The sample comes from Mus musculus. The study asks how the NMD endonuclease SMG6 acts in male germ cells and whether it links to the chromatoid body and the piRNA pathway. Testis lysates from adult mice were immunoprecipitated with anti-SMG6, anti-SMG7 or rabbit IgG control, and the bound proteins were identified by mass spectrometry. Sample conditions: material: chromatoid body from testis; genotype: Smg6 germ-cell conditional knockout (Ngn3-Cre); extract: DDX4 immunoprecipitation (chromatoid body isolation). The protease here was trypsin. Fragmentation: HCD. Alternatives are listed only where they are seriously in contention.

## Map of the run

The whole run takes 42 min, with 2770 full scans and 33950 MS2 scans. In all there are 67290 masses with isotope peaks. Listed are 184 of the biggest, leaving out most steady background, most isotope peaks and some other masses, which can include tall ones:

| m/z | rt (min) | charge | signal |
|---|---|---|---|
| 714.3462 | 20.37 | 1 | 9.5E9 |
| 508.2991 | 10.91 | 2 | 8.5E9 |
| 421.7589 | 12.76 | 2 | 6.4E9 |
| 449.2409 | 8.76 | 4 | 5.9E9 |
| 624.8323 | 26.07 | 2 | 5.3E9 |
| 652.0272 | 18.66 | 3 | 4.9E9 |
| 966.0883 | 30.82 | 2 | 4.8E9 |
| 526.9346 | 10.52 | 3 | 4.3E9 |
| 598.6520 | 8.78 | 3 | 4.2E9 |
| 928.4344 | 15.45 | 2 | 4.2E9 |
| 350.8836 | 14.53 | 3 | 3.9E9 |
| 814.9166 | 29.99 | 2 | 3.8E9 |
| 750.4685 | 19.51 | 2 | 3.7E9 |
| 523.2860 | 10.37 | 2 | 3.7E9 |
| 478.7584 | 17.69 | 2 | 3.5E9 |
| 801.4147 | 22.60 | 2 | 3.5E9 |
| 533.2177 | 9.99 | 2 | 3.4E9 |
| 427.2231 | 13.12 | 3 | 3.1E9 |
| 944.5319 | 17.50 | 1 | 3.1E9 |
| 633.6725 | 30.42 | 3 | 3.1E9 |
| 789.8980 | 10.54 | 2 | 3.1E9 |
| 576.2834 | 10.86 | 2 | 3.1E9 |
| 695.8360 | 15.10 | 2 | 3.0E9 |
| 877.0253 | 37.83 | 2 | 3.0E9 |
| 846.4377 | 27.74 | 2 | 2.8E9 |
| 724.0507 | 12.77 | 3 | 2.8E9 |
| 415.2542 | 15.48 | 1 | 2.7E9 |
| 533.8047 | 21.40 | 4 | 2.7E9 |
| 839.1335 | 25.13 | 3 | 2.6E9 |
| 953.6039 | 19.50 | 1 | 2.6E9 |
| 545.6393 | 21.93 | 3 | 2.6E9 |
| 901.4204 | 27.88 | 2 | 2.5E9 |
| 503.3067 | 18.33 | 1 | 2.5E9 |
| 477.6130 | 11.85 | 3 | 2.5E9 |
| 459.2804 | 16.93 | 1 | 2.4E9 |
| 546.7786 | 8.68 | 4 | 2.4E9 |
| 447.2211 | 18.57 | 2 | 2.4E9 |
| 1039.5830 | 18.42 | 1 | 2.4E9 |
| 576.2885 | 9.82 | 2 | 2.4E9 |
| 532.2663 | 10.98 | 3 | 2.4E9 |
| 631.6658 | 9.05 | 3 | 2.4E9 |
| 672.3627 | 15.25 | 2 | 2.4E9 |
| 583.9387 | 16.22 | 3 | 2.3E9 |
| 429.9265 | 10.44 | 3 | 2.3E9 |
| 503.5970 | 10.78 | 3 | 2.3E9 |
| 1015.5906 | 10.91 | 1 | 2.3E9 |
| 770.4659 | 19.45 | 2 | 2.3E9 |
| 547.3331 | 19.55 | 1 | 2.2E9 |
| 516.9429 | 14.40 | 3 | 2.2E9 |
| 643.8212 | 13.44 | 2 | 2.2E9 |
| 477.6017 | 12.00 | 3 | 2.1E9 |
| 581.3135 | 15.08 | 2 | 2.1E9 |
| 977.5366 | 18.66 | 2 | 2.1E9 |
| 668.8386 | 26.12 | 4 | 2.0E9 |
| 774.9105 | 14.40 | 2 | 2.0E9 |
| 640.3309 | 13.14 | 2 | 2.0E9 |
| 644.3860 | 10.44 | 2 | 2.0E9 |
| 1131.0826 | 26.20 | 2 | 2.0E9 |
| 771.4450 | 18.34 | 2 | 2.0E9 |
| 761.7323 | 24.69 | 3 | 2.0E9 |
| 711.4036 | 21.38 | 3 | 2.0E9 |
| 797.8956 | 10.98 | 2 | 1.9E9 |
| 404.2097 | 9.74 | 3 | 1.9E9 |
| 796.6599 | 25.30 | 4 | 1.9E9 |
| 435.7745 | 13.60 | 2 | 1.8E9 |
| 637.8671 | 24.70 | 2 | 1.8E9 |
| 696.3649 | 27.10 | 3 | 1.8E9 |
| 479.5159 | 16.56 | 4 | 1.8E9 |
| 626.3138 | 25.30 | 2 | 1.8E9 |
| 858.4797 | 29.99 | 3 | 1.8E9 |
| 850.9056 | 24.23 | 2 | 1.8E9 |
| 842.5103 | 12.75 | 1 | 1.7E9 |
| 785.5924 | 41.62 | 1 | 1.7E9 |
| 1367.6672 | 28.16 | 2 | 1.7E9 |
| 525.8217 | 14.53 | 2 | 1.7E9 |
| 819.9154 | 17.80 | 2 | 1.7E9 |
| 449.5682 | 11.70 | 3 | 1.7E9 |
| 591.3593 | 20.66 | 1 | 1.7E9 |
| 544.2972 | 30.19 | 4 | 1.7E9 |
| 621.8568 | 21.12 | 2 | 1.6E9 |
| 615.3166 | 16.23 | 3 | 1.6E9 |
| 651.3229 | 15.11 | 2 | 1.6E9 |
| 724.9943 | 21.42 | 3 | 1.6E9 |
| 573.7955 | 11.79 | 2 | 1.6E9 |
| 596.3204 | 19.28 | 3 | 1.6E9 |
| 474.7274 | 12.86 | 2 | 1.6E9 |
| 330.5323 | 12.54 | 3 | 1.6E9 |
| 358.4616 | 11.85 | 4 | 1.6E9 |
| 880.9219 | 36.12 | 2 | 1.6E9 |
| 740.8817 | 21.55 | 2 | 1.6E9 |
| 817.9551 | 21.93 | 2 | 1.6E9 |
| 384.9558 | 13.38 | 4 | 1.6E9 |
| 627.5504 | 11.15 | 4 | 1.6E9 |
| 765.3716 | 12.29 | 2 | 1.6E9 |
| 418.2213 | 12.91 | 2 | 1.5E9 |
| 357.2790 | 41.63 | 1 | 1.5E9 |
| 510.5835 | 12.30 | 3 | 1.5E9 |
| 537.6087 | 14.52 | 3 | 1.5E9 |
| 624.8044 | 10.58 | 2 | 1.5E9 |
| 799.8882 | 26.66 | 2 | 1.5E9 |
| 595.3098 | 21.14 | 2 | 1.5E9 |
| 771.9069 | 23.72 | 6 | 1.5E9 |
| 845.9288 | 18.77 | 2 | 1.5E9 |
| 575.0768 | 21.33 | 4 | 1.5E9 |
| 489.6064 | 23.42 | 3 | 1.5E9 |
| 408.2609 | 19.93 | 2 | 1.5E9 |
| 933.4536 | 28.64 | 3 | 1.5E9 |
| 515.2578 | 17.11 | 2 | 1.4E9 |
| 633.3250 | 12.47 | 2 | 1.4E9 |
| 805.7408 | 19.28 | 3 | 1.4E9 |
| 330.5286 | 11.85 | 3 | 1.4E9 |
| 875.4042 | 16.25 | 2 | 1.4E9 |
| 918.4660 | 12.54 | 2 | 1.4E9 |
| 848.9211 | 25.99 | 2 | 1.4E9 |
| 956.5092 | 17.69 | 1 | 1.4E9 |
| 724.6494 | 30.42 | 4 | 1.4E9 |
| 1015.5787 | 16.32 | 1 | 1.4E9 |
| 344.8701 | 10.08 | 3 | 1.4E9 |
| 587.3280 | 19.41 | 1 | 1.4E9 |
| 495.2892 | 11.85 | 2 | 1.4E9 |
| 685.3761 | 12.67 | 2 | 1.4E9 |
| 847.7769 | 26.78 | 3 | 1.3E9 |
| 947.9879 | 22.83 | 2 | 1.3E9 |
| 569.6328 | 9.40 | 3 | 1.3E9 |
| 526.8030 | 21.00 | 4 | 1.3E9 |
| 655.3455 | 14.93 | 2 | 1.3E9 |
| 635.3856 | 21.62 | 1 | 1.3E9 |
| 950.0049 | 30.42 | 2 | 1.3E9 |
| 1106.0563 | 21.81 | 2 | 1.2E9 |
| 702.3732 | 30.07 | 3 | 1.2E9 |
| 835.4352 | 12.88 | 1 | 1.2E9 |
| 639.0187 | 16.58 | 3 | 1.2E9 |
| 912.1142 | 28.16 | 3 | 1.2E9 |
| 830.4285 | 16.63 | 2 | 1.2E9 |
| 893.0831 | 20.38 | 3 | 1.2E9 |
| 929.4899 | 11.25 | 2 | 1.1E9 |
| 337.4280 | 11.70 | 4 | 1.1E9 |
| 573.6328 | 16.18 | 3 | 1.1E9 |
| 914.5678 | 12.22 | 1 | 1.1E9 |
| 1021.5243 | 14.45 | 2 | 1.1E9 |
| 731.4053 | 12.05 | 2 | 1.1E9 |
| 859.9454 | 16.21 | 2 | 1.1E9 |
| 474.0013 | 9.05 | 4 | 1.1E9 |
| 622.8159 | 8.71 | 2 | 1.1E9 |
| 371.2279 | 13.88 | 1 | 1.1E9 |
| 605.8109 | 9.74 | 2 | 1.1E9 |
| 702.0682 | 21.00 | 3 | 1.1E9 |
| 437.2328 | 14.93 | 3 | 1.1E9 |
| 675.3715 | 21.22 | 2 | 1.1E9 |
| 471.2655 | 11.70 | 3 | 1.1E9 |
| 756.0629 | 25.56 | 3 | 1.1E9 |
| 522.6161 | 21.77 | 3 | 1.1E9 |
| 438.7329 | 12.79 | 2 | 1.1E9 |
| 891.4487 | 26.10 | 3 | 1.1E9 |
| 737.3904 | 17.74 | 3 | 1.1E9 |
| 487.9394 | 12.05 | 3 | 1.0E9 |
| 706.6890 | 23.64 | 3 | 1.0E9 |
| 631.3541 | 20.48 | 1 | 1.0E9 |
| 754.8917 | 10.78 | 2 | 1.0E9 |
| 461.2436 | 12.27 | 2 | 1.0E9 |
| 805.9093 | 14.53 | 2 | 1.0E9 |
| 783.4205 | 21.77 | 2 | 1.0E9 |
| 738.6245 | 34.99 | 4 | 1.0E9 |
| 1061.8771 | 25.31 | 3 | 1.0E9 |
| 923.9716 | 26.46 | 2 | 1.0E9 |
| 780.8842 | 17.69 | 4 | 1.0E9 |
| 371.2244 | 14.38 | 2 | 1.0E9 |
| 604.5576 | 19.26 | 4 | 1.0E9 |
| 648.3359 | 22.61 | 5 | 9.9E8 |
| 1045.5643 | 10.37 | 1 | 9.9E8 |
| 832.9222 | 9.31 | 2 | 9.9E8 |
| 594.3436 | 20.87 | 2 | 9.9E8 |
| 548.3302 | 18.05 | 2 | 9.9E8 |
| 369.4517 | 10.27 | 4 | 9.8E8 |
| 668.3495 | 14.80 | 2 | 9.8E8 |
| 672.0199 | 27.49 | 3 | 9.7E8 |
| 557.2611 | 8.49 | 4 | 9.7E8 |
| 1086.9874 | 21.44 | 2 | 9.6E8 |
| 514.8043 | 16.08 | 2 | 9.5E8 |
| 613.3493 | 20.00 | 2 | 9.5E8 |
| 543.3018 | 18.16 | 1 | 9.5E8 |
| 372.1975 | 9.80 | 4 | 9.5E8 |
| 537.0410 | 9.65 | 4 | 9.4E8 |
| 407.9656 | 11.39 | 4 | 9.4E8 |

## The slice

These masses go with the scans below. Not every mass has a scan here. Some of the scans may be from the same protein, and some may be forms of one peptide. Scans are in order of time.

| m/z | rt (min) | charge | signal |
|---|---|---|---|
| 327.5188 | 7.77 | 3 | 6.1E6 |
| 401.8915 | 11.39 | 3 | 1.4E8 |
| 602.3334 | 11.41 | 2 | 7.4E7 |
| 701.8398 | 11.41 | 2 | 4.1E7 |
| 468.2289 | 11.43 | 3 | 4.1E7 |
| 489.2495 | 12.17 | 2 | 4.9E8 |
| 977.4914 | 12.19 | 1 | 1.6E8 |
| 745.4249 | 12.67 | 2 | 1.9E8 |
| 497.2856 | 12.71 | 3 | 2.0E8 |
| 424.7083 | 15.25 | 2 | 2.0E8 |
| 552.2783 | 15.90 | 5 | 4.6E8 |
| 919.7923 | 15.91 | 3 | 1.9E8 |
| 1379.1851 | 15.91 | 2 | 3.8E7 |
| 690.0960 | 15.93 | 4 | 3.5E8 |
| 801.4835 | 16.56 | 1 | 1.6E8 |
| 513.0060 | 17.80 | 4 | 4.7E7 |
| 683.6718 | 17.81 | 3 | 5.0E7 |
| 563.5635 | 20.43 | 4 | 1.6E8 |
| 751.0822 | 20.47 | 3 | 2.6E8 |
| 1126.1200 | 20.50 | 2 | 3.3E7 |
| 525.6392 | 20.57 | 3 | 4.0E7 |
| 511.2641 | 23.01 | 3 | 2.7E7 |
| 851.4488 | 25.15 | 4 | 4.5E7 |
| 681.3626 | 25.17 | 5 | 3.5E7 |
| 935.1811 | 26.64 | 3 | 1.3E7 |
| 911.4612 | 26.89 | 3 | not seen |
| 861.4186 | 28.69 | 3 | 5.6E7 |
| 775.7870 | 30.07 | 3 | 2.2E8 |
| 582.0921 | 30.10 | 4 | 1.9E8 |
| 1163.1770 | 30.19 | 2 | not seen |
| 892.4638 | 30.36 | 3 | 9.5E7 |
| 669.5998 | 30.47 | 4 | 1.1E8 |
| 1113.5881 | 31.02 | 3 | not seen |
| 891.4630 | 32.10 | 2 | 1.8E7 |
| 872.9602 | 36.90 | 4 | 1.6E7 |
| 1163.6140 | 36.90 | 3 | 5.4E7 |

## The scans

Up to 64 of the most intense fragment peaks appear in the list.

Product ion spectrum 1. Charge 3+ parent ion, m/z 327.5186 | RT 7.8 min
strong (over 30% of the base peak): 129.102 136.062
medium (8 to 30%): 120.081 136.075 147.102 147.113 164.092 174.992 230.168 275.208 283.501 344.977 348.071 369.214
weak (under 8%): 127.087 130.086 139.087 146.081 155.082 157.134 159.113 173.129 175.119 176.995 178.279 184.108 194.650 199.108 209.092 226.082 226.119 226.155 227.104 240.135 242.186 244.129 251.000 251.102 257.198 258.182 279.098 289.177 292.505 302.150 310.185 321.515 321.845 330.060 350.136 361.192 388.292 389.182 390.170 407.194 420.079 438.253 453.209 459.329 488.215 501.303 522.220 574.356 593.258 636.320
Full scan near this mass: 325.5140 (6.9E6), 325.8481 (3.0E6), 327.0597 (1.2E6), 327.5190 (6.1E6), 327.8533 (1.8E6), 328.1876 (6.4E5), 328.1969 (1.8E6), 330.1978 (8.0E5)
Putative peptide: DKYDAIKK, probability 99%
From: Piwi-like protein 1 (Piwil1, Q9JMB7)
Labelled peaks: y1 at 147.113 | y2 at 275.208 | y3 at 388.292 | y3^2 at 194.650 | y4 at 459.329 | y4^2 at 230.168 | y5 at 574.356 | y6^2 at 369.214 | y7^3 at 289.177 | b2 at 244.129 | b3 at 407.194 | b4 at 522.220 | b5 at 593.258 | y1-H2O at 129.102 | y1-NH3 at 130.086 | y2-H2O at 257.198 | y2-NH3 at 258.182 | b2-H2O at 226.119 | b2-NH3 at 227.104 | b3-H2O at 389.182 | b3-NH3 at 390.170 | prec-H2O^3 at 321.515 | prec-NH3^3 at 321.845 | internal-YDA at 350.136 | imm Y at 136.075

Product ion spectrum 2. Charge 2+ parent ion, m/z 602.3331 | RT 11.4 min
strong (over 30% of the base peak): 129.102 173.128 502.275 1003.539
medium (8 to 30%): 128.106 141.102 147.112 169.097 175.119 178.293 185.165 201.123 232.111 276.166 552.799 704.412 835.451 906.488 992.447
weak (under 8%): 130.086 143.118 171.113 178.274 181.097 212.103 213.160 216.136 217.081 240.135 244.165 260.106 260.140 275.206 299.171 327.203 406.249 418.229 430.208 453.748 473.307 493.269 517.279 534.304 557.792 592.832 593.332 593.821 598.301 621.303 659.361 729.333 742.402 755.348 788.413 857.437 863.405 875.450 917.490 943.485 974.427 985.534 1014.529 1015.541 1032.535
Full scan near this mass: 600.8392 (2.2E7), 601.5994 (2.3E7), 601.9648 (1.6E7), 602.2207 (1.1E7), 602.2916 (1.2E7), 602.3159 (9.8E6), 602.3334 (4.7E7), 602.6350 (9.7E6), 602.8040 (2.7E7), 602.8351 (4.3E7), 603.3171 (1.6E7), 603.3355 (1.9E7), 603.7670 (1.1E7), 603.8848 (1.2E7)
Putative peptide: VTPAMGIQMKK, probability 99%
From: Piwi-like protein 1 (Piwil1, Q9JMB7)
Labelled peaks: y1 at 147.112 | y2 at 275.206 | y3 at 406.249 | y4 at 534.304 | y6 at 704.412 | y7 at 835.451 | y7^2 at 418.229 | y8 at 906.488 | y8^2 at 453.748 | y9 at 1003.539 | y9^2 at 502.275 | y10^2 at 552.799 | b2 at 201.123 | y1-H2O at 129.102 | y1-NH3 at 130.086 | y4-NH3 at 517.279 | a2 at 173.128 | prec-H2O^2 at 593.332 | prec-NH3^2 at 593.821 | internal-PA-CO at 141.102 | internal-GI-CO at 143.118 | internal-PA at 169.097 | internal-GI at 171.113 | internal-QM-CO at 232.111 | internal-QM at 260.106 | internal-MK at 260.140 | internal-GIQ at 299.171 | internal-MGIQ at 430.208 | internal-PAMGIQ at 598.301

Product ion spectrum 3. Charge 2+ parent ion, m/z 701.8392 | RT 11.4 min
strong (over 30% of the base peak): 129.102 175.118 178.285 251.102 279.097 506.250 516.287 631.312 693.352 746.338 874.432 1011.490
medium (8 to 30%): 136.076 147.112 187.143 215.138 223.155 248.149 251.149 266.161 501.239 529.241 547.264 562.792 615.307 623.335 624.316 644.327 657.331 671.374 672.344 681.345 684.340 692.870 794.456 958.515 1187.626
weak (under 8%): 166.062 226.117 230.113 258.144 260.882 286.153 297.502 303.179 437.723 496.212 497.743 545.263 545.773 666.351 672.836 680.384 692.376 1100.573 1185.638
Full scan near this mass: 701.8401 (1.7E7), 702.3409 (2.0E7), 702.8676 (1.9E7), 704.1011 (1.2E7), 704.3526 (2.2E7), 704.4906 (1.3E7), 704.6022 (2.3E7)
Putative peptide: DYIHKDDNVQR, probability 99%
From: Piwi-like protein 1 (Piwil1, Q9JMB7)
Labelled peaks: y1 at 175.118 | y2 at 303.179 | y4 at 516.287 | y5 at 631.312 | y6 at 746.338 | y7 at 874.432 | y7^2 at 437.723 | y8 at 1011.490 | y8^2 at 506.250 | y9^2 at 562.792 | y10^2 at 644.327 | b2 at 279.097 | b4 at 529.241 | b5 at 657.331 | y2-NH3 at 286.153 | a2 at 251.102 | internal-IH-CO at 223.155 | internal-IH at 251.149 | internal-HK at 266.161 | internal-HKDD at 496.212 | imm Y at 136.076

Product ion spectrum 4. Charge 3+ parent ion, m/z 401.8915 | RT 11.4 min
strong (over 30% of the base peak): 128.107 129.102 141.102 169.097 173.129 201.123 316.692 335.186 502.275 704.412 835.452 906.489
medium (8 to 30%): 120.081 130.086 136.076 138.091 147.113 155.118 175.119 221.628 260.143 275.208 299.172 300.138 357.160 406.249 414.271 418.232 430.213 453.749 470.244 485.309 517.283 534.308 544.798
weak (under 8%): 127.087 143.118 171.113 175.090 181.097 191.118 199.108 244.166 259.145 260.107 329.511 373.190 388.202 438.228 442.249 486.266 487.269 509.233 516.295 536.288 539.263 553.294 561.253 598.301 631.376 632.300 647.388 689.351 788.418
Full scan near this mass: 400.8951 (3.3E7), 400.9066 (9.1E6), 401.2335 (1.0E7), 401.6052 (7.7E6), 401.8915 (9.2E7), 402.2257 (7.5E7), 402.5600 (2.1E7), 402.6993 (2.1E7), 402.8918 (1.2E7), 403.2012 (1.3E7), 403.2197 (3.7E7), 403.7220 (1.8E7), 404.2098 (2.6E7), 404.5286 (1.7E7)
The same neutral mass as scan 2, at another charge and at about the same time. Recurring here: that scan's y3, y4, y6, y7, y7^2, y8, y8^2 and y9^2.
Putative peptide: VTPAMGIQMKK, probability 99%
From: Piwi-like protein 1 (Piwil1, Q9JMB7)
Labelled peaks: y1 at 147.113 | y2 at 275.208 | y3 at 406.249 | y4 at 534.308 | y5 at 647.388 | y6 at 704.412 | y7 at 835.452 | y7^2 at 418.232 | y8 at 906.489 | y8^2 at 453.749 | y9^2 at 502.275 | y9^3 at 335.186 | b2 at 201.123 | y1-H2O at 129.102 | y1-NH3 at 130.086 | y4-H2O at 516.295 | y4-NH3 at 517.283 | y4-NH3^2 at 259.145 | b6-H2O at 539.263 | a2 at 173.129 | internal-PA-CO at 141.102 | internal-GI-CO at 143.118 | internal-PA at 169.097 | internal-GI at 171.113 | internal-TP-H2O at 181.097 | internal-TP at 199.108 | internal-QM at 260.107 | internal-MK at 260.143 | internal-GIQ at 299.172 | internal-PAM at 300.138 | internal-PAMG at 357.160 | internal-IQM at 373.190 | internal-QMK at 388.202 | internal-MGIQ at 430.213 | internal-PAMGI at 470.244 | internal-PAMGIQ at 598.301

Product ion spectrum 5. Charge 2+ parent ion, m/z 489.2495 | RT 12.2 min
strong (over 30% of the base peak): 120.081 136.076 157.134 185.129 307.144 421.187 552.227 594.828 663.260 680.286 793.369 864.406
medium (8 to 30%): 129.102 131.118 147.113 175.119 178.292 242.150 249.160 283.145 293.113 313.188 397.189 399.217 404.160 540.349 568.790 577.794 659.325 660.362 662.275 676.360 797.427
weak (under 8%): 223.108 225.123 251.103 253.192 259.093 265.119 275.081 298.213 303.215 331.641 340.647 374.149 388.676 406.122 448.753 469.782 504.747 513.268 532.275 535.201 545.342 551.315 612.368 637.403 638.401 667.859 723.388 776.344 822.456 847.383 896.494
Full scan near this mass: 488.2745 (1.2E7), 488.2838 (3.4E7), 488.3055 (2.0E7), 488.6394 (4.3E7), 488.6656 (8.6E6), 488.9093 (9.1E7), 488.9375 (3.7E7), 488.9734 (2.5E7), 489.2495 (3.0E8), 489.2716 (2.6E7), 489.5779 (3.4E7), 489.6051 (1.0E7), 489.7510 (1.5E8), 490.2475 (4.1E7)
Putative peptide: IALQMNC(cam)K, probability 99%
From: Piwi-like protein 1 (Piwil1, Q9JMB7)
Labelled peaks: y1 at 147.113 | y2 at 307.144 | y3 at 421.187 | y4 at 552.227 | y5 at 680.286 | y5^2 at 340.647 | y6 at 793.369 | y6^2 at 397.189 | y7 at 864.406 | b2 at 185.129 | b3 at 298.213 | y1-H2O at 129.102 | y3-NH3 at 404.160 | y4-NH3 at 535.201 | y5-NH3 at 663.260 | y6-NH3 at 776.344 | y6-NH3^2 at 388.676 | y7-NH3 at 847.383 | a2 at 157.134 | internal-LQ at 242.150 | internal-NC(cam) at 275.081 | internal-ALQ at 313.188 | internal-QMN at 374.149 | internal-MNC(cam) at 406.122

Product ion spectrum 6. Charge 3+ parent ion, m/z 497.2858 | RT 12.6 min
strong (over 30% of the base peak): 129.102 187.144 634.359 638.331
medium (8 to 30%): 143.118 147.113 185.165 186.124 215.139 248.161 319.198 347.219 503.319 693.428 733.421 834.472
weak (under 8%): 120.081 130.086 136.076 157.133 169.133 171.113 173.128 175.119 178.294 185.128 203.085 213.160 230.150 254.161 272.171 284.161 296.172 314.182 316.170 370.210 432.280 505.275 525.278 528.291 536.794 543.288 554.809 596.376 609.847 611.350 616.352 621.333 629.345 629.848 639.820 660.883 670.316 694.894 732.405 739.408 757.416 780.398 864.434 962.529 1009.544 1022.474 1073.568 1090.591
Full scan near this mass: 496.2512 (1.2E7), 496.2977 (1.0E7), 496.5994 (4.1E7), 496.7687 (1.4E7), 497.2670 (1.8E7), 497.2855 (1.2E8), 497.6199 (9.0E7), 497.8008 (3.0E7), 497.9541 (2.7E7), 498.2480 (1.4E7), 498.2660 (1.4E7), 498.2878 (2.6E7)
Putative peptide: TLGKQQTVMAIATK, probability 99%
From: Piwi-like protein 1 (Piwil1, Q9JMB7)
Labelled peaks: y1 at 147.113 | y2 at 248.161 | y3 at 319.198 | y4 at 432.280 | y5 at 503.319 | y6 at 634.359 | y7 at 733.421 | y8 at 834.472 | y9 at 962.529 | y10 at 1090.591 | y11^2 at 609.847 | y13^2 at 694.894 | b2 at 215.139 | b7 at 757.416 | y1-H2O at 129.102 | y1-NH3 at 130.086 | y2-H2O at 230.150 | y6-H2O at 616.352 | y10-NH3 at 1073.568 | y10-H2O^2 at 536.794 | y12-H2O^2 at 629.345 | y12-NH3^2 at 629.848 | b7-H2O at 739.408 | b7-H2O^2 at 370.210 | a2 at 187.144 | internal-LG-CO at 143.118 | internal-AI-CO at 157.133 | internal-LG at 171.113 | internal-AI at 185.128 | internal-GK at 186.124 | internal-MA at 203.085 | internal-GKQ at 314.182 | internal-MAI at 316.170

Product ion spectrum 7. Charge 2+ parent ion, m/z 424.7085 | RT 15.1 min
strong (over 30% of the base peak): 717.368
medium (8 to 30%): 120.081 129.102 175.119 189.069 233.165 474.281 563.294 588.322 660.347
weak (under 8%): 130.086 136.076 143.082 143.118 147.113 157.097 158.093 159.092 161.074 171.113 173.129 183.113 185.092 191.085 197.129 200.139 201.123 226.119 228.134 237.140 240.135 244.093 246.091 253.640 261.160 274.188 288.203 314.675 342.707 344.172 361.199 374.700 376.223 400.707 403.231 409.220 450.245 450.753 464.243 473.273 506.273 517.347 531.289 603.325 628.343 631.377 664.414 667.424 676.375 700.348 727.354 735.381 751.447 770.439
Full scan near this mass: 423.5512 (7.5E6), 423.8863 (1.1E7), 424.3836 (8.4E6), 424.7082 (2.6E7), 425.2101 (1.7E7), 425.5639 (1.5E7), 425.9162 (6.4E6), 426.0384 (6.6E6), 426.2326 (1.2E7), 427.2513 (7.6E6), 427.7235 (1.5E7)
Putative peptide: MGGELWR, probability 99%
From: Piwi-like protein 1 (Piwil1, Q9JMB7)
Labelled peaks: y1 at 175.119 | y2 at 361.199 | y3 at 474.281 | y4 at 603.325 | y5 at 660.347 | y6 at 717.368 | b2 at 189.069 | b3 at 246.091 | y1-NH3 at 158.093 | y2-NH3 at 344.172 | y6-NH3 at 700.348 | a2 at 161.074 | internal-GGE at 244.093 | imm W at 159.092

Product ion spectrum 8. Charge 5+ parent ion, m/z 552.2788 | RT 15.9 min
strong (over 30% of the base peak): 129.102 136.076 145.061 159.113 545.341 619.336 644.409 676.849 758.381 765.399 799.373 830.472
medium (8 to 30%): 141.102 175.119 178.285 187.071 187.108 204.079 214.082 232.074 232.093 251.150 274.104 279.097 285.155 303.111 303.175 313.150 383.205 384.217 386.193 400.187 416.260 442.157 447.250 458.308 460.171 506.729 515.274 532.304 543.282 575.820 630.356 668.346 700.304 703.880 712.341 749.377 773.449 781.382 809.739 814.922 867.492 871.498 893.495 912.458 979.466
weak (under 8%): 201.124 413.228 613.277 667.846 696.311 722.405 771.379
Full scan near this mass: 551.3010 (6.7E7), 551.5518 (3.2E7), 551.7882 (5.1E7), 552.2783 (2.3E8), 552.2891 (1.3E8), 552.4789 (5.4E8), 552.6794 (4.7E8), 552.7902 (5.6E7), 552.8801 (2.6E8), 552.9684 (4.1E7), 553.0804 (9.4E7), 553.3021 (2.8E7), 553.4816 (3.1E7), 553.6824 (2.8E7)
Putative peptide: SGSVSPTHYNVIYDSSGLKPDHIQR, probability 99%
From: Piwi-like protein 1 (Piwil1, Q9JMB7)
Labelled peaks: y1 at 175.119 | y2 at 303.175 | y3 at 416.260 | y5 at 668.346 | y6 at 765.399 | y6^2 at 383.205 | y7 at 893.495 | y7^2 at 447.250 | y9^2 at 532.304 | y10^2 at 575.820 | y10^3 at 384.217 | y11^2 at 619.336 | y11^3 at 413.228 | y12^2 at 676.849 | y13^2 at 758.381 | y14^2 at 814.922 | y21^3 at 809.739 | b2 at 145.061 | b3 at 232.093 | y12-H2O^2 at 667.846 | y13-H2O^2 at 749.377 | b3-H2O at 214.082 | b4-H2O at 313.150 | b10-H2O^2 at 506.729 | internal-SV-CO at 159.113 | internal-SV at 187.108 | internal-HI at 251.150 | internal-YD at 279.097 | internal-PTHYN at 613.277 | internal-PTHYNV at 712.341 | imm Y at 136.076

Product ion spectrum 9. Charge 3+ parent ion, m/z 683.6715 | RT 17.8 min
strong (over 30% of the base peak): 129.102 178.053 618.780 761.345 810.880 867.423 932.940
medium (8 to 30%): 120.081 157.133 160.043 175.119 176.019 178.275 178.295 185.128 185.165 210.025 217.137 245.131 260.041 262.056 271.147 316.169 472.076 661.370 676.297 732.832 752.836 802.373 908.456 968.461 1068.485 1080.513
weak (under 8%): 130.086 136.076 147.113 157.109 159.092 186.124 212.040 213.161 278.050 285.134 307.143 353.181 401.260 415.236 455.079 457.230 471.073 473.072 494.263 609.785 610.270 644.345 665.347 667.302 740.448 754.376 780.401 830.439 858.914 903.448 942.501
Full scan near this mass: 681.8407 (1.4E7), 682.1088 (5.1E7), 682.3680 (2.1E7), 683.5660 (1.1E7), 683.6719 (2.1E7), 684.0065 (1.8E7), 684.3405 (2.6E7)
Putative peptide: LAMIVGIDC(cam)YHDTTAGRR, probability 99%
From: Piwi-like protein 1 (Piwil1, Q9JMB7)
Labelled peaks: y1 at 175.119 | y6 at 661.370 | y8^2 at 457.230 | y10^2 at 618.780 | y11^2 at 676.297 | y12^2 at 732.832 | y13^2 at 761.345 | y14^2 at 810.880 | y15^2 at 867.423 | y16^2 at 932.940 | y17^2 at 968.461 | b2 at 185.128 | b3 at 316.169 | y1-H2O at 157.109 | y6-NH3 at 644.345 | y10-NH3^2 at 610.270 | y13-NH3^2 at 752.836 | y14-NH3^2 at 802.373 | y15-NH3^2 at 858.914 | a2 at 157.133 | internal-IV-CO at 185.165 | internal-IV at 213.161 | internal-MI-CO at 217.137 | internal-MI at 245.131 | internal-AMIV at 415.236 | imm Y at 136.076

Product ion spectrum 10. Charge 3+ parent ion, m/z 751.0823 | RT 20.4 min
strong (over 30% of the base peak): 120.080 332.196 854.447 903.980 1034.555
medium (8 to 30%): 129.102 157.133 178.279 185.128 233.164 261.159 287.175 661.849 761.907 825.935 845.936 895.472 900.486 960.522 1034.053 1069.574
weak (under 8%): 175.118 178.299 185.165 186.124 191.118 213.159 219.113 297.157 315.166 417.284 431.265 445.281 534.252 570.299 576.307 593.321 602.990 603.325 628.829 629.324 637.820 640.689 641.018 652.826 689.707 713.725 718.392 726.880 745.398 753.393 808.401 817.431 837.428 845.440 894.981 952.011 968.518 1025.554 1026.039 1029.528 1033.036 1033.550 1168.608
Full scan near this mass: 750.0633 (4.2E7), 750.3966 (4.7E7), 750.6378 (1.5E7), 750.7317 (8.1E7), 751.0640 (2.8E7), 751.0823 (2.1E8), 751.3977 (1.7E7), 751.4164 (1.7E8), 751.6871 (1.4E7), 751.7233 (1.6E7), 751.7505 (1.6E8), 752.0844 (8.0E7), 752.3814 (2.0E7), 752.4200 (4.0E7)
Putative peptide: LAFLVGQSIHREPNLSLSNR, probability 99%
From: Piwi-like protein 1 (Piwil1, Q9JMB7)
Labelled peaks: y1 at 175.118 | y5 at 576.307 | y8 at 900.486 | y9 at 1029.528 | y10^2 at 593.321 | y11^2 at 661.849 | y12^2 at 718.392 | y13^2 at 761.907 | y14^2 at 825.935 | y15^2 at 854.447 | y16^2 at 903.980 | y17^2 at 960.522 | y18^2 at 1034.053 | y18^3 at 689.707 | y19^2 at 1069.574 | b2 at 185.128 | b3 at 332.196 | b4 at 445.281 | y10-NH3 at 1168.608 | y13-NH3^2 at 753.393 | y15-H2O^2 at 845.440 | y15-NH3^2 at 845.936 | y16-H2O^2 at 894.981 | y16-NH3^2 at 895.472 | y17-NH3^2 at 952.011 | a2 at 157.133 | a4 at 417.284 | prec-NH3^3 at 745.398 | internal-LV-CO at 185.165 | internal-AF-CO at 191.118 | internal-LV at 213.159 | internal-AF at 219.113 | internal-FL-CO at 233.164 | internal-FL at 261.159 | internal-NLS-H2O at 297.157 | internal-NLS at 315.166 | internal-AFLV at 431.265 | imm F at 120.080 | y18^2 isotope at 1034.555

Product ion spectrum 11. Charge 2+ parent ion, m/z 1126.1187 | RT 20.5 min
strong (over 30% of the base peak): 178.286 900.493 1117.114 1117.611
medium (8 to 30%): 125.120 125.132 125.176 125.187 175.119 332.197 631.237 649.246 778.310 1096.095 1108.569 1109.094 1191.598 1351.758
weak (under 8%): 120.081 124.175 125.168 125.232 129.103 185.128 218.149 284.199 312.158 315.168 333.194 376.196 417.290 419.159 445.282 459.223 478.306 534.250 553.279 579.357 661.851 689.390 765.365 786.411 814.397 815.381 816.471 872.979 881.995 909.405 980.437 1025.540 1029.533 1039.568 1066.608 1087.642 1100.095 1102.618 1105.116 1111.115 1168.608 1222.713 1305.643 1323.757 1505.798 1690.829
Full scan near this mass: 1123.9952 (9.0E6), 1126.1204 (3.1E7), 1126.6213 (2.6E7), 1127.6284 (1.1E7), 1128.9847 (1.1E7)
Same neutral mass as scan 10, in a different charge state and at about the same time. Recurring here: that scan's b2, b3, b4, y1, y8, y9 and y11^2.
Putative peptide: LAFLVGQSIHREPNLSLSNR, probability 99%
From: Piwi-like protein 1 (Piwil1, Q9JMB7)
Labelled peaks: y1 at 175.119 | y3 at 376.196 | y6 at 689.390 | y8 at 900.493 | y9 at 1029.533 | y11^2 at 661.851 | b2 at 185.128 | b3 at 332.197 | b4 at 445.282 | b8 at 816.471 | b10 at 1066.608 | b11 at 1222.713 | b12 at 1351.758 | b16^2 at 881.995 | y7-NH3 at 786.411 | y10-NH3 at 1168.608 | y11-NH3 at 1305.643 | y13-NH3 at 1505.798 | y18-NH3^2 at 1025.540 | b16-H2O^2 at 872.979 | a4 at 417.290 | a12 at 1323.757 | prec-H2O^2 at 1117.114 | prec-NH3^2 at 1117.611 | internal-NLS at 315.168 | imm F at 120.081

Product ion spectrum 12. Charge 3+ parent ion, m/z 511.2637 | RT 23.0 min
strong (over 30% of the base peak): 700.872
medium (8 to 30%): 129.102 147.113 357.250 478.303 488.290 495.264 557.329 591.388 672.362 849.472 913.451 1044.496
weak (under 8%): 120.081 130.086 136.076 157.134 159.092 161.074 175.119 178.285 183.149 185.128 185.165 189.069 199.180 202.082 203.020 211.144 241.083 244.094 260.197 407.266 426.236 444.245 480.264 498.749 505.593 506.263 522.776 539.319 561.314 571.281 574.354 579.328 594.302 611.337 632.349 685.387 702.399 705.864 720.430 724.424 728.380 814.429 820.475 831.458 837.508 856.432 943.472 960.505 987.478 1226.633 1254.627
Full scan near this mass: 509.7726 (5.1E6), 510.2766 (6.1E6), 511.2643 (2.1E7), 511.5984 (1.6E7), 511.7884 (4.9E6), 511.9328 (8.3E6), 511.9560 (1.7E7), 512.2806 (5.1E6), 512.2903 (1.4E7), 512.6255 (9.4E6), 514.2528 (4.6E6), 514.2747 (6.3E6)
Putative peptide: MGGELWRVDMPLK, probability 99%
From: Piwi-like protein 1 (Piwil1, Q9JMB7)
Labelled peaks: y1 at 147.113 | y2 at 260.197 | y3 at 357.250 | y4 at 488.290 | y9^2 at 579.328 | y11^2 at 672.362 | y12^2 at 700.872 | b2 at 189.069 | b9 at 1044.496 | y1-H2O at 129.102 | y1-NH3 at 130.086 | a2 at 161.074 | prec-NH3^3 at 505.593 | internal-PL-CO at 183.149 | internal-PL at 211.144 | internal-GGE at 244.094 | imm W at 159.092
Probable second peptide in the scan: KVESLQEEIAFLK (3+), giving y3 at 407.266 | b4 at 444.245 | y4 at 478.303 | b5 at 557.329 | y5 at 591.388 | b6 at 685.387 | y6 at 720.430 | b7 at 814.429 | y7 at 849.472 | b8 at 943.472

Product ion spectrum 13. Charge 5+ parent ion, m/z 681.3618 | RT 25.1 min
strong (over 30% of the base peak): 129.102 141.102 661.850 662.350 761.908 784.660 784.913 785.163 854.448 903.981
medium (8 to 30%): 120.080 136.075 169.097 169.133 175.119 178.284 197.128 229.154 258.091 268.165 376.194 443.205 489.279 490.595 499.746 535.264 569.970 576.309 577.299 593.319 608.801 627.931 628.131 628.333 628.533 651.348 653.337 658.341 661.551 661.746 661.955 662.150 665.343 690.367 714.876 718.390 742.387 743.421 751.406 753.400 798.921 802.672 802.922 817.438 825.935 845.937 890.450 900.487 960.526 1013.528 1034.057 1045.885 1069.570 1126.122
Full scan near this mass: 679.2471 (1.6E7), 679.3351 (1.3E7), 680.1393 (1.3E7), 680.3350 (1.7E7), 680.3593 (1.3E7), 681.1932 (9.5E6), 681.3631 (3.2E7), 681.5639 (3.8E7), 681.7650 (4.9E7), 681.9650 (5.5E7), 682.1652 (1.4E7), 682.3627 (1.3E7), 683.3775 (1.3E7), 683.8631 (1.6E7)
Compared with scan 10, this peptide measures about 1151.55 Da heavier. The peaks in common include that scan's y12^2, y13^2, y14^2, y15^2, y16^2, y17^2, y18^2 and y19^2.
Putative peptide: VPAPC(cam)QYAHKLAFLVGQSIHREPNLSLSNR, probability 99%
From: Piwi-like protein 1 (Piwil1, Q9JMB7)
Labelled peaks: y1 at 175.119 | y3 at 376.194 | y4 at 489.279 | y5 at 576.309 | y8 at 900.487 | y10^2 at 593.319 | y11^2 at 661.850 | y12^2 at 718.390 | y13^2 at 761.908 | y14^2 at 825.935 | y15^2 at 854.448 | y15^3 at 569.970 | y16^2 at 903.981 | y17^2 at 960.526 | y18^2 at 1034.057 | y19^2 at 1069.570 | y20^2 at 1126.122 | y26^3 at 1013.528 | y27^3 at 1045.885 | y27^5 at 627.931 | y29^5 at 661.551 | b2 at 197.128 | b3 at 268.165 | b14^2 at 798.921 | y11-NH3^2 at 653.337 | y13-NH3^2 at 753.400 | y15-NH3^2 at 845.937 | a2 at 169.133 | internal-PA-CO at 141.102 | internal-PA at 169.097 | internal-PC(cam) at 258.091 | imm F at 120.080 | imm Y at 136.075 | y27^5 isotope at 628.131 | y27^5 2nd isotope at 628.333 | y27^5 3rd isotope at 628.533 | y29^5 isotope at 661.746 | y11^2 isotope at 662.350

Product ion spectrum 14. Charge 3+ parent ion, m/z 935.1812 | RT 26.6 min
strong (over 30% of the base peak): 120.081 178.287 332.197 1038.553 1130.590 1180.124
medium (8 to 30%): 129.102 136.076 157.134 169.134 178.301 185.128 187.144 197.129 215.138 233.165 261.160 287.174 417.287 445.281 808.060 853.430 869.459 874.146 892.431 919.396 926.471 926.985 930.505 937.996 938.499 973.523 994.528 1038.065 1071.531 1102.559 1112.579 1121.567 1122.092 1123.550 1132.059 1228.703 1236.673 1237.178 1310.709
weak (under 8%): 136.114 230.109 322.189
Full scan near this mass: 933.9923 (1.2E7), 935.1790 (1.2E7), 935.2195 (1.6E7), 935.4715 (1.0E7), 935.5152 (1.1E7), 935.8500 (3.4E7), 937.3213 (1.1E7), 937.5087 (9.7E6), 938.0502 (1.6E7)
Compared with scan 10, this peptide measures about 552.30 Da heavier. Recurring here: scan 10's b2, b3 and b4. Shifted by that mass, divided by the ion's charge: scan 10's y10^2 to 869.459 (y14^2 here), y11^2 to 937.996 (y15^2 here), y12^2 to 994.528 (y16^2 here), y13^2 to 1038.065 (y17^2 here), y15^2 to 1130.590 (y19^2 here).
Putative peptide: LAFLVGQSIHREPNLSLSNRLYYL, probability 90%
From: Piwi-like protein 1 (Piwil1, Q9JMB7)
Labelled peaks: y14^2 at 869.459 | y15^2 at 937.996 | y16^2 at 994.528 | y17^2 at 1038.065 | y19^2 at 1130.590 | y20^2 at 1180.124 | y21^2 at 1236.673 | b2 at 185.128 | b3 at 332.197 | b4 at 445.281 | y19-NH3^2 at 1122.092 | b18-NH3^2 at 973.523 | a2 at 157.134 | a4 at 417.287 | internal-FL-CO at 233.165 | internal-FL at 261.160 | imm F at 120.081 | imm Y at 136.076 | y15^2 isotope at 938.499 | y21^2 isotope at 1237.178

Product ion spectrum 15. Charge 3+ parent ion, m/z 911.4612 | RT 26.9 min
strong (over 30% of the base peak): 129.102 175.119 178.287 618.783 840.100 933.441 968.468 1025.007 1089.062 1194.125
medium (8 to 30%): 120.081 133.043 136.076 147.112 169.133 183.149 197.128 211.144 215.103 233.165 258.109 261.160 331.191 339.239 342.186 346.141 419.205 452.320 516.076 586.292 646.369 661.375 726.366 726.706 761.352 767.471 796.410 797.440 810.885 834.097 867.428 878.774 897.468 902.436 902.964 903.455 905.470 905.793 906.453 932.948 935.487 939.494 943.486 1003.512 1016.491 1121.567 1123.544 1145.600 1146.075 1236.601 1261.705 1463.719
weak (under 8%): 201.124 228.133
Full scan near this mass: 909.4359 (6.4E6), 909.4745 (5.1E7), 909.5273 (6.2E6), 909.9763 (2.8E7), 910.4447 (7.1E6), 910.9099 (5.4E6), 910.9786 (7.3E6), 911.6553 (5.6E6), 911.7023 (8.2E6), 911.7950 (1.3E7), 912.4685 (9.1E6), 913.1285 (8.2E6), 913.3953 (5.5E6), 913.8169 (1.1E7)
Against scan 9, this peptide measures about 683.37 Da heavier. Recurring here: scan 9's y1, y6, y10^2, y13^2, y14^2, y15^2, y16^2 and y17^2.
Putative peptide: VDMPLKLAMIVGIDC(cam)YHDTTAGRR, probability 99%
From: Piwi-like protein 1 (Piwil1, Q9JMB7)
Labelled peaks: y1 at 175.119 | y6 at 661.375 | y6^2 at 331.191 | y10^2 at 618.783 | y13^2 at 761.352 | y14^2 at 810.885 | y15^2 at 867.428 | y16^2 at 932.948 | y17^2 at 968.468 | y18^2 at 1025.007 | y19^2 at 1089.062 | y20^2 at 1145.600 | y21^2 at 1194.125 | y22^3 at 840.100 | b2 at 215.103 | b3 at 346.141 | y18-NH3^2 at 1016.491 | prec-H2O^3 at 905.470 | prec-NH3^3 at 905.793 | internal-PL-CO at 183.149 | internal-PL at 211.144 | internal-PLK at 339.239 | internal-MPL at 342.186 | imm C(cam) at 133.043 | imm Y at 136.076

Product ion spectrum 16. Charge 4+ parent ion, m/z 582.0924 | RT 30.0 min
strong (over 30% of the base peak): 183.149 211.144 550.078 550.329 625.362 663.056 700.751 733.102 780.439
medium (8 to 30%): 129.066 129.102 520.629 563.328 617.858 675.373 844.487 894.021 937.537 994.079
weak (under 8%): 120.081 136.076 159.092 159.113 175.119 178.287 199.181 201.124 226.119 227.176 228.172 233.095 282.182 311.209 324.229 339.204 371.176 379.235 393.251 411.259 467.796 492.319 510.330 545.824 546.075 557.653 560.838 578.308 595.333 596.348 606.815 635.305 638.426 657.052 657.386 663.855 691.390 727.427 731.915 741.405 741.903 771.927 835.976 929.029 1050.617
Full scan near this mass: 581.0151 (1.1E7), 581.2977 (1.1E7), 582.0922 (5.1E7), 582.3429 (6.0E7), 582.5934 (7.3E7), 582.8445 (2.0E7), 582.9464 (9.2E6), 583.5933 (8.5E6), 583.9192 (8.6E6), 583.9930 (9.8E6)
Putative peptide: GAPLISVKPLDNWLLIYTRR, probability 99%
From: Piwi-like protein 1 (Piwil1, Q9JMB7)
Labelled peaks: y1 at 175.119 | y4 at 595.333 | y7^2 at 467.796 | y8^2 at 560.838 | y9^2 at 617.858 | y10^2 at 675.373 | y11^2 at 731.915 | y12^2 at 780.439 | y12^3 at 520.629 | y13^2 at 844.487 | y13^3 at 563.328 | y14^2 at 894.021 | y14^3 at 596.348 | y15^2 at 937.537 | y15^3 at 625.362 | y16^2 at 994.079 | y16^3 at 663.056 | y17^2 at 1050.617 | y17^3 at 700.751 | y18^3 at 733.102 | y18^4 at 550.078 | b2 at 129.066 | b3 at 226.119 | b4 at 339.204 | y4-NH3 at 578.308 | y5-NH3 at 691.390 | y12-NH3^2 at 771.927 | y13-NH3^2 at 835.976 | y15-NH3^2 at 929.029 | a4 at 311.209 | internal-PL-CO at 183.149 | internal-LI-CO at 199.181 | internal-IS at 201.124 | internal-PL at 211.144 | internal-LI at 227.176 | internal-VK at 228.172 | internal-APL at 282.182 | internal-PLI at 324.229 | internal-PLIS at 411.259 | internal-PLISV at 510.330 | internal-PLISVK at 638.426 | imm Y at 136.076 | imm W at 159.092 | y18^4 isotope at 550.329

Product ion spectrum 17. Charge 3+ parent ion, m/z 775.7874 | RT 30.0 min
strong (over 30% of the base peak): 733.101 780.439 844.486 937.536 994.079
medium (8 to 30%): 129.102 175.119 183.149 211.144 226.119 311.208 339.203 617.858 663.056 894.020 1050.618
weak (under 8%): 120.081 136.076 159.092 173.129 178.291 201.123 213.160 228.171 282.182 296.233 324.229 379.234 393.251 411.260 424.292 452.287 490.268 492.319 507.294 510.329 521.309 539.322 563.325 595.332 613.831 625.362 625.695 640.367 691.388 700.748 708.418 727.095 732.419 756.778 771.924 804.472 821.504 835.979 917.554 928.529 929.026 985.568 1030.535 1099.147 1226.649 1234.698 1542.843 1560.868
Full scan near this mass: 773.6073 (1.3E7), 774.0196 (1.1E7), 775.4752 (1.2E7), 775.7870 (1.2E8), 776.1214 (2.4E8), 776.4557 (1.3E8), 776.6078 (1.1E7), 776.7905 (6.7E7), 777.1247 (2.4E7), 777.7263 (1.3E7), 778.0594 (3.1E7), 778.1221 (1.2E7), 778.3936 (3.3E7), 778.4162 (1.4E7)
The same neutral mass as scan 16, in a different charge state and at about the same time. The peaks in common include scan 16's y12^2, y13^2, y14^2, y15^2, y16^2, y17^2, y17^3 and y18^3.
Putative peptide: GAPLISVKPLDNWLLIYTRR, probability 99%
From: Piwi-like protein 1 (Piwil1, Q9JMB7)
Labelled peaks: y1 at 175.119 | y4 at 595.332 | y5 at 708.418 | y6 at 821.504 | y9 at 1234.698 | y9^2 at 617.858 | y12^2 at 780.439 | y13^2 at 844.486 | y14^2 at 894.020 | y15^2 at 937.536 | y16^2 at 994.079 | y17^2 at 1050.618 | y17^3 at 700.748 | y18^2 at 1099.147 | y18^3 at 733.101 | y19^3 at 756.778 | b3 at 226.119 | b4 at 339.203 | b5 at 452.287 | b6 at 539.322 | y5-NH3 at 691.388 | y6-NH3 at 804.472 | y7-NH3 at 917.554 | y12-NH3 at 1542.843 | y12-NH3^2 at 771.924 | y13-NH3^2 at 835.979 | y15-H2O^2 at 928.529 | y15-NH3^2 at 929.026 | y16-NH3^2 at 985.568 | b6-H2O at 521.309 | a4 at 311.208 | a5 at 424.292 | internal-IS-CO at 173.129 | internal-PL-CO at 183.149 | internal-IS at 201.123 | internal-PL at 211.144 | internal-VK at 228.171 | internal-APL at 282.182 | internal-PLI at 324.229 | internal-PLIS at 411.260 | internal-PLISV at 510.329 | imm Y at 136.076 | imm W at 159.092

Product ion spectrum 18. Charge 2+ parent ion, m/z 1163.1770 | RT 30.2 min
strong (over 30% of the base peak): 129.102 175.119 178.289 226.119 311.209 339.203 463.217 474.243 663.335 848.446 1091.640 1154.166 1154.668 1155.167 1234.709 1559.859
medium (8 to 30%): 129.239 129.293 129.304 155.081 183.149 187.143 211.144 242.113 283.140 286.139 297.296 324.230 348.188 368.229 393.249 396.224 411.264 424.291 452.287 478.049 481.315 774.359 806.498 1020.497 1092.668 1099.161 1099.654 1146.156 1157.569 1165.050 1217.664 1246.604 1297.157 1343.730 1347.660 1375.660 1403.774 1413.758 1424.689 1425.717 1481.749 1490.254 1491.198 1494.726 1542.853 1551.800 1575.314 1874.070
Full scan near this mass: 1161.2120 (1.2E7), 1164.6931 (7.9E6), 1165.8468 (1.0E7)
Same neutral mass as scan 17, in a different charge state and at about the same time. Shared peaks include that scan's b3, b4, b5, y1, y9 and y18^2.
Putative peptide: GAPLISVKPLDNWLLIYTRR, probability 90%
From: Piwi-like protein 1 (Piwil1, Q9JMB7)
Labelled peaks: y1 at 175.119 | y9 at 1234.709 | y12 at 1559.859 | y15 at 1874.070 | y18^2 at 1099.161 | b3 at 226.119 | b4 at 339.203 | b5 at 452.287 | b11 at 1091.640 | y9-NH3 at 1217.664 | y12-NH3 at 1542.853 | a4 at 311.209 | a5 at 424.291 | prec-H2O^2 at 1154.166 | prec-NH3^2 at 1154.668 | internal-PLI at 324.230 | y18^2 isotope at 1099.654 | prec-NH3^2 isotope at 1155.167

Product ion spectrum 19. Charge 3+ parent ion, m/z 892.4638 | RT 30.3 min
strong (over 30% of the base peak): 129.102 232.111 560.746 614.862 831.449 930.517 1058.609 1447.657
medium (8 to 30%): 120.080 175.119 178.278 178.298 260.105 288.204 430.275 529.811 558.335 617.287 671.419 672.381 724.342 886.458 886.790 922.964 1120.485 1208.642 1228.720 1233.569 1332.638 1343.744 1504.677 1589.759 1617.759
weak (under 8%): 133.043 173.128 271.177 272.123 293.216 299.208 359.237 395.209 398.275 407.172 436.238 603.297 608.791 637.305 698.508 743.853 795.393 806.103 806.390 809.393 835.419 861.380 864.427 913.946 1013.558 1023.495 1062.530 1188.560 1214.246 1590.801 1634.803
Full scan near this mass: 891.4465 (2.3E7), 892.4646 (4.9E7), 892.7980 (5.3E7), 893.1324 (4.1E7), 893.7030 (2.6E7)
Putative peptide: C(cam)VFQDRGQELVDGLKVC(cam)LQAALR, probability 99%
From: Piwi-like protein 1 (Piwil1, Q9JMB7)
Labelled peaks: y1 at 175.119 | y2 at 288.204 | y3 at 359.237 | y4 at 430.275 | y5 at 558.335 | y6 at 671.419 | y7 at 831.449 | y8 at 930.517 | y9 at 1058.609 | y9^2 at 529.811 | y11 at 1228.720 | y11^2 at 614.862 | y12 at 1343.744 | y12^2 at 672.381 | y18^2 at 1013.558 | y21^2 at 1208.642 | b2 at 260.105 | b3 at 407.172 | b9 at 1120.485 | b9^2 at 560.746 | b10 at 1233.569 | b10^2 at 617.287 | b11 at 1332.638 | b12 at 1447.657 | b12^2 at 724.342 | b13 at 1504.677 | b14 at 1617.759 | b14^2 at 809.393 | b16^2 at 922.964 | y2-NH3 at 271.177 | b15-H2O^2 at 864.427 | a1 at 133.043 | a2 at 232.111 | prec-H2O^3 at 886.458 | prec-NH3^3 at 886.790 | internal-VDG at 272.123 | internal-GLK at 299.208 | internal-GLKV at 398.275 | imm F at 120.080

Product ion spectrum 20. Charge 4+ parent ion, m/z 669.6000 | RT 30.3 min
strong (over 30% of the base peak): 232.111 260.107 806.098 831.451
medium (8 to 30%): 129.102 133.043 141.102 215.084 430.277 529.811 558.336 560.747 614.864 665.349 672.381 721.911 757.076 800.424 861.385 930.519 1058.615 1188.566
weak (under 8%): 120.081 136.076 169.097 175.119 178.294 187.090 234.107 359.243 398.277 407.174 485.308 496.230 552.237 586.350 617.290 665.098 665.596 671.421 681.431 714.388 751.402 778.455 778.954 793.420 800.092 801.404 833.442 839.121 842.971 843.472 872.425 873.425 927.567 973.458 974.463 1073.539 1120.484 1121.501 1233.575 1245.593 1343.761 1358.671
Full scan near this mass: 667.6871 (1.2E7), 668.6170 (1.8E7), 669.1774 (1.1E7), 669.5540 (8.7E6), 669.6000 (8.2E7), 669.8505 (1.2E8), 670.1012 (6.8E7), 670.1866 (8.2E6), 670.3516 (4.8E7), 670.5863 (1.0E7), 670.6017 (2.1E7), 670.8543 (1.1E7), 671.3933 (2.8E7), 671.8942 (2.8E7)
Same neutral mass as scan 19, in a different charge state and at about the same time. Shared peaks include that scan's y5, y6, y7, y8, y9, y9^2, y11^2 and y12^2.
Putative peptide: C(cam)VFQDRGQELVDGLKVC(cam)LQAALR, probability 99%
From: Piwi-like protein 1 (Piwil1, Q9JMB7)
Labelled peaks: y1 at 175.119 | y3 at 359.243 | y4 at 430.277 | y5 at 558.336 | y6 at 671.421 | y7 at 831.451 | y8 at 930.519 | y9 at 1058.615 | y9^2 at 529.811 | y10^2 at 586.350 | y11^2 at 614.864 | y12^2 at 672.381 | y13^2 at 721.911 | y14^2 at 778.455 | y15^2 at 842.971 | y19^3 at 714.388 | y20^3 at 757.076 | y21^3 at 806.098 | y22^3 at 839.121 | b2 at 260.107 | b3 at 407.174 | b8^2 at 496.230 | b9 at 1120.484 | b9^2 at 560.747 | b10 at 1233.575 | b10^2 at 617.290 | b9-NH3^2 at 552.237 | a1 at 133.043 | a2 at 232.111 | prec-H2O^4 at 665.098 | prec-NH3^4 at 665.349 | internal-GLKV at 398.277 | imm F at 120.081 | prec-NH3^4 isotope at 665.596 | y14^2 isotope at 778.954 | y15^2 isotope at 843.472

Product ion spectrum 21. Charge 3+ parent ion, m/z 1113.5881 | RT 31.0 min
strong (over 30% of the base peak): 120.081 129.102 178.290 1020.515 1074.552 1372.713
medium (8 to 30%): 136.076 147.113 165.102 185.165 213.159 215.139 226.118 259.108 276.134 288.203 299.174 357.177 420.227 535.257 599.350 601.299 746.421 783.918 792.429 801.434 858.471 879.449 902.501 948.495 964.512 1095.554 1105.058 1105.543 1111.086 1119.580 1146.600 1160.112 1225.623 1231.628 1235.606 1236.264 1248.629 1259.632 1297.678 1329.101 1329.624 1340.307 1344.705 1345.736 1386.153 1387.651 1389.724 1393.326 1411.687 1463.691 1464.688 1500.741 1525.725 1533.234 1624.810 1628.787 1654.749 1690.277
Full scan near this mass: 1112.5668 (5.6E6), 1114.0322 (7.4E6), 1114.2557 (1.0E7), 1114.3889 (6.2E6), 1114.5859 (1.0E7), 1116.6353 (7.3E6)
Putative peptide: VIVYRDGVGDGQLKTLVNYEVPQFLDC(cam)LK, probability 99%
From: Piwi-like protein 1 (Piwil1, Q9JMB7)
Labelled peaks: y1 at 147.113 | y3 at 420.227 | y4 at 535.257 | y8 at 1020.515 | y9 at 1119.580 | y10 at 1248.629 | y11 at 1411.687 | y12 at 1525.725 | y13 at 1624.810 | b2 at 213.159 | b6 at 746.421 | b8 at 902.501 | b10 at 1074.552 | b12 at 1259.632 | b13 at 1372.713 | b15^2 at 801.434 | b21^2 at 1160.112 | y1-H2O at 129.102 | b15-H2O^2 at 792.429 | a2 at 185.165 | internal-TL at 215.139 | internal-PQ at 226.118 | internal-QF at 276.134 | internal-PQFLD at 601.299 | imm F at 120.081 | imm Y at 136.076

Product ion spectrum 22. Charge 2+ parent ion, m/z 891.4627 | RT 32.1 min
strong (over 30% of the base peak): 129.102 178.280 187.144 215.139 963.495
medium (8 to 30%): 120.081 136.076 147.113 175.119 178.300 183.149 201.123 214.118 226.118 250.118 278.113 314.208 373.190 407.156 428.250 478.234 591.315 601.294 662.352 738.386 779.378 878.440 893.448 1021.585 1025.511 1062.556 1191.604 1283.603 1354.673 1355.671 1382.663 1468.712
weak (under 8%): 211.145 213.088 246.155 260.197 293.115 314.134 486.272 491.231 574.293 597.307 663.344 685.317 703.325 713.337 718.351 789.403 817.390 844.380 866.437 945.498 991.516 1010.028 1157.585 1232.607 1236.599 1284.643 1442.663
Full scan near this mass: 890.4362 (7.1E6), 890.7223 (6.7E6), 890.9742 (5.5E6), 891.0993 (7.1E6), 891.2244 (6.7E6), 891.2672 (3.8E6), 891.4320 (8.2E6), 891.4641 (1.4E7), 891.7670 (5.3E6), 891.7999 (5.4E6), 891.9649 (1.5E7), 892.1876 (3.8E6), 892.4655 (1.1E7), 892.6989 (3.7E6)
Putative peptide: TLVNYEVPQFLDCLK, probability 99%
From: Piwi-like protein 1 (Piwil1, Q9JMB7)
Labelled peaks: y1 at 147.113 | y2 at 260.197 | y4 at 478.234 | y6 at 738.386 | y7 at 866.437 | y8 at 963.495 | y9 at 1062.556 | y11 at 1354.673 | y12 at 1468.712 | b2 at 215.139 | b3 at 314.208 | b4 at 428.250 | b5 at 591.315 | b10 at 1191.604 | y1-H2O at 129.102 | b5-NH3 at 574.293 | b6-NH3 at 703.325 | a2 at 187.144 | internal-VN at 214.118 | internal-PQ at 226.118 | internal-NY-CO at 250.118 | internal-NY at 278.113 | internal-YE at 293.115 | internal-PQF at 373.190 | internal-NYE at 407.156 | internal-PQFL at 486.272 | internal-PQFLD at 601.294 | imm F at 120.081 | imm Y at 136.076 | y11 isotope at 1355.671

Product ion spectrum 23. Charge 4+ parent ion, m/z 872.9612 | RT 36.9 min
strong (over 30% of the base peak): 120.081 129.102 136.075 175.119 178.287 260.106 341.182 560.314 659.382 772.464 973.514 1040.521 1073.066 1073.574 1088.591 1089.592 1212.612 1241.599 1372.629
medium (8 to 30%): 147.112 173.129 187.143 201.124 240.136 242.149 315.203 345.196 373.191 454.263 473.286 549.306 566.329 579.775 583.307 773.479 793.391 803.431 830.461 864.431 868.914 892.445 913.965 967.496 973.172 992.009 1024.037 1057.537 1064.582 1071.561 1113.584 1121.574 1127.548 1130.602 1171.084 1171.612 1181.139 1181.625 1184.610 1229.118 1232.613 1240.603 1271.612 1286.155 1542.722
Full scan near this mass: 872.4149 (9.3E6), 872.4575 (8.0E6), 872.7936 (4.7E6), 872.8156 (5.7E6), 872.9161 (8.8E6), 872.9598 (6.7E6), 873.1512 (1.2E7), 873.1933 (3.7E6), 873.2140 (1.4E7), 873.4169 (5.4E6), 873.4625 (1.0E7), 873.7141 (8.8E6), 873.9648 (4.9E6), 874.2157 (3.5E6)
Putative peptide: LQNPLPGTVIDVEVTRPEWYDFFIVSQAVR, probability 90%
From: Piwi-like protein 1 (Piwil1, Q9JMB7)
Labelled peaks: y1 at 175.119 | y4 at 473.286 | y5 at 560.314 | y6 at 659.382 | y7 at 772.464 | y10 at 1181.625 | y18^2 at 1121.574 | b2 at 242.149 | b5 at 566.329 | b19^2 at 1073.066 | b5-NH3 at 549.306 | b8-H2O at 803.431 | internal-PGTVID at 583.307 | imm F at 120.081 | imm Y at 136.075 | b19^2 isotope at 1073.574

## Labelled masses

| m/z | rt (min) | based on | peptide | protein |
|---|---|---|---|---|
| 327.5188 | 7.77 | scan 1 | DKYDAIKK | Piwil1 |
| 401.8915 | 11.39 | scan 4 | VTPAMGIQMKK | Piwil1 |
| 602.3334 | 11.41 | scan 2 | VTPAMGIQMKK | Piwil1 |
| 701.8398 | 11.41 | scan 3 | DYIHKDDNVQR | Piwil1 |
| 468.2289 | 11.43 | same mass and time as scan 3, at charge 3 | DYIHKDDNVQR | Piwil1 |
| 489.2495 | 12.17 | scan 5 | IALQMNC(cam)K | Piwil1 |
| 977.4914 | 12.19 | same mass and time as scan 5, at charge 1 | IALQMNC(cam)K | Piwil1 |
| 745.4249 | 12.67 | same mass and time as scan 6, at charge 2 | TLGKQQTVMAIATK | Piwil1 |
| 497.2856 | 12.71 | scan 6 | TLGKQQTVMAIATK | Piwil1 |
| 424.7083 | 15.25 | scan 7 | MGGELWR | Piwil1 |
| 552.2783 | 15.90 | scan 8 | SGSVSPTHYNVIYDSSGLKPDHIQR | Piwil1 |
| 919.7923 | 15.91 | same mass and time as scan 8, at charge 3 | SGSVSPTHYNVIYDSSGLKPDHIQR | Piwil1 |
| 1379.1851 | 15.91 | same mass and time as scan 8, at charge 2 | SGSVSPTHYNVIYDSSGLKPDHIQR | Piwil1 |
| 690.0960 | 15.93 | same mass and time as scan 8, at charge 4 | SGSVSPTHYNVIYDSSGLKPDHIQR | Piwil1 |
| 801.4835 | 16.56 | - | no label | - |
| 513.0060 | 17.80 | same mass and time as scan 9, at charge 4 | LAMIVGIDC(cam)YHDTTAGRR | Piwil1 |
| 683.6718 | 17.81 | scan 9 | LAMIVGIDC(cam)YHDTTAGRR | Piwil1 |
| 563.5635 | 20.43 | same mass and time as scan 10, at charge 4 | LAFLVGQSIHREPNLSLSNR | Piwil1 |
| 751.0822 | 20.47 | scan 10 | LAFLVGQSIHREPNLSLSNR | Piwil1 |
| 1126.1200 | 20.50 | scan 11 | LAFLVGQSIHREPNLSLSNR | Piwil1 |
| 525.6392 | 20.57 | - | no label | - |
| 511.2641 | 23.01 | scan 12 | MGGELWRVDMPLK | Piwil1 |
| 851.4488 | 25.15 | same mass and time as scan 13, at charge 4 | VPAPC(cam)QYAHKLAFLVGQSIHREPNLSLSNR | Piwil1 |
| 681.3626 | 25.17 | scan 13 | VPAPC(cam)QYAHKLAFLVGQSIHREPNLSLSNR | Piwil1 |
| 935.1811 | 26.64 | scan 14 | LAFLVGQSIHREPNLSLSNRLYYL | Piwil1 |
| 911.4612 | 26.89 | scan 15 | VDMPLKLAMIVGIDC(cam)YHDTTAGRR | Piwil1 |
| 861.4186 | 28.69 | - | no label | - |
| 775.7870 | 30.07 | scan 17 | GAPLISVKPLDNWLLIYTRR | Piwil1 |
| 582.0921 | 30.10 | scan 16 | GAPLISVKPLDNWLLIYTRR | Piwil1 |
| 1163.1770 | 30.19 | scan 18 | GAPLISVKPLDNWLLIYTRR | Piwil1 |
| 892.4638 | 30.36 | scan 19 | C(cam)VFQDRGQELVDGLKVC(cam)LQAALR | Piwil1 |
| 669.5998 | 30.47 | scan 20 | C(cam)VFQDRGQELVDGLKVC(cam)LQAALR | Piwil1 |
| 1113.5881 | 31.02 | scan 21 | VIVYRDGVGDGQLKTLVNYEVPQFLDC(cam)LK | Piwil1 |
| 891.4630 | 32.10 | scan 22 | TLVNYEVPQFLDCLK | Piwil1 |
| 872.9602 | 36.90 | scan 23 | LQNPLPGTVIDVEVTRPEWYDFFIVSQAVR | Piwil1 |
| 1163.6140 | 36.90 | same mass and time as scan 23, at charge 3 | LQNPLPGTVIDVEVTRPEWYDFFIVSQAVR | Piwil1 |

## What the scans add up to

- Scans 1, 2, 3, 4, 5, 6, 7, 8, 9, 10, 11, 12, 13, 14, 15, 16, 17, 18, 19, 20, 21, 22 and 23: 18 peptides of Piwi-like protein 1 (Piwil1, Q9JMB7). These scans cover residues 427-437, 485-504, 519-529, 567-574, 591-643, 663-685, 698-726, 757-811 and 829-862 of its 862 residues.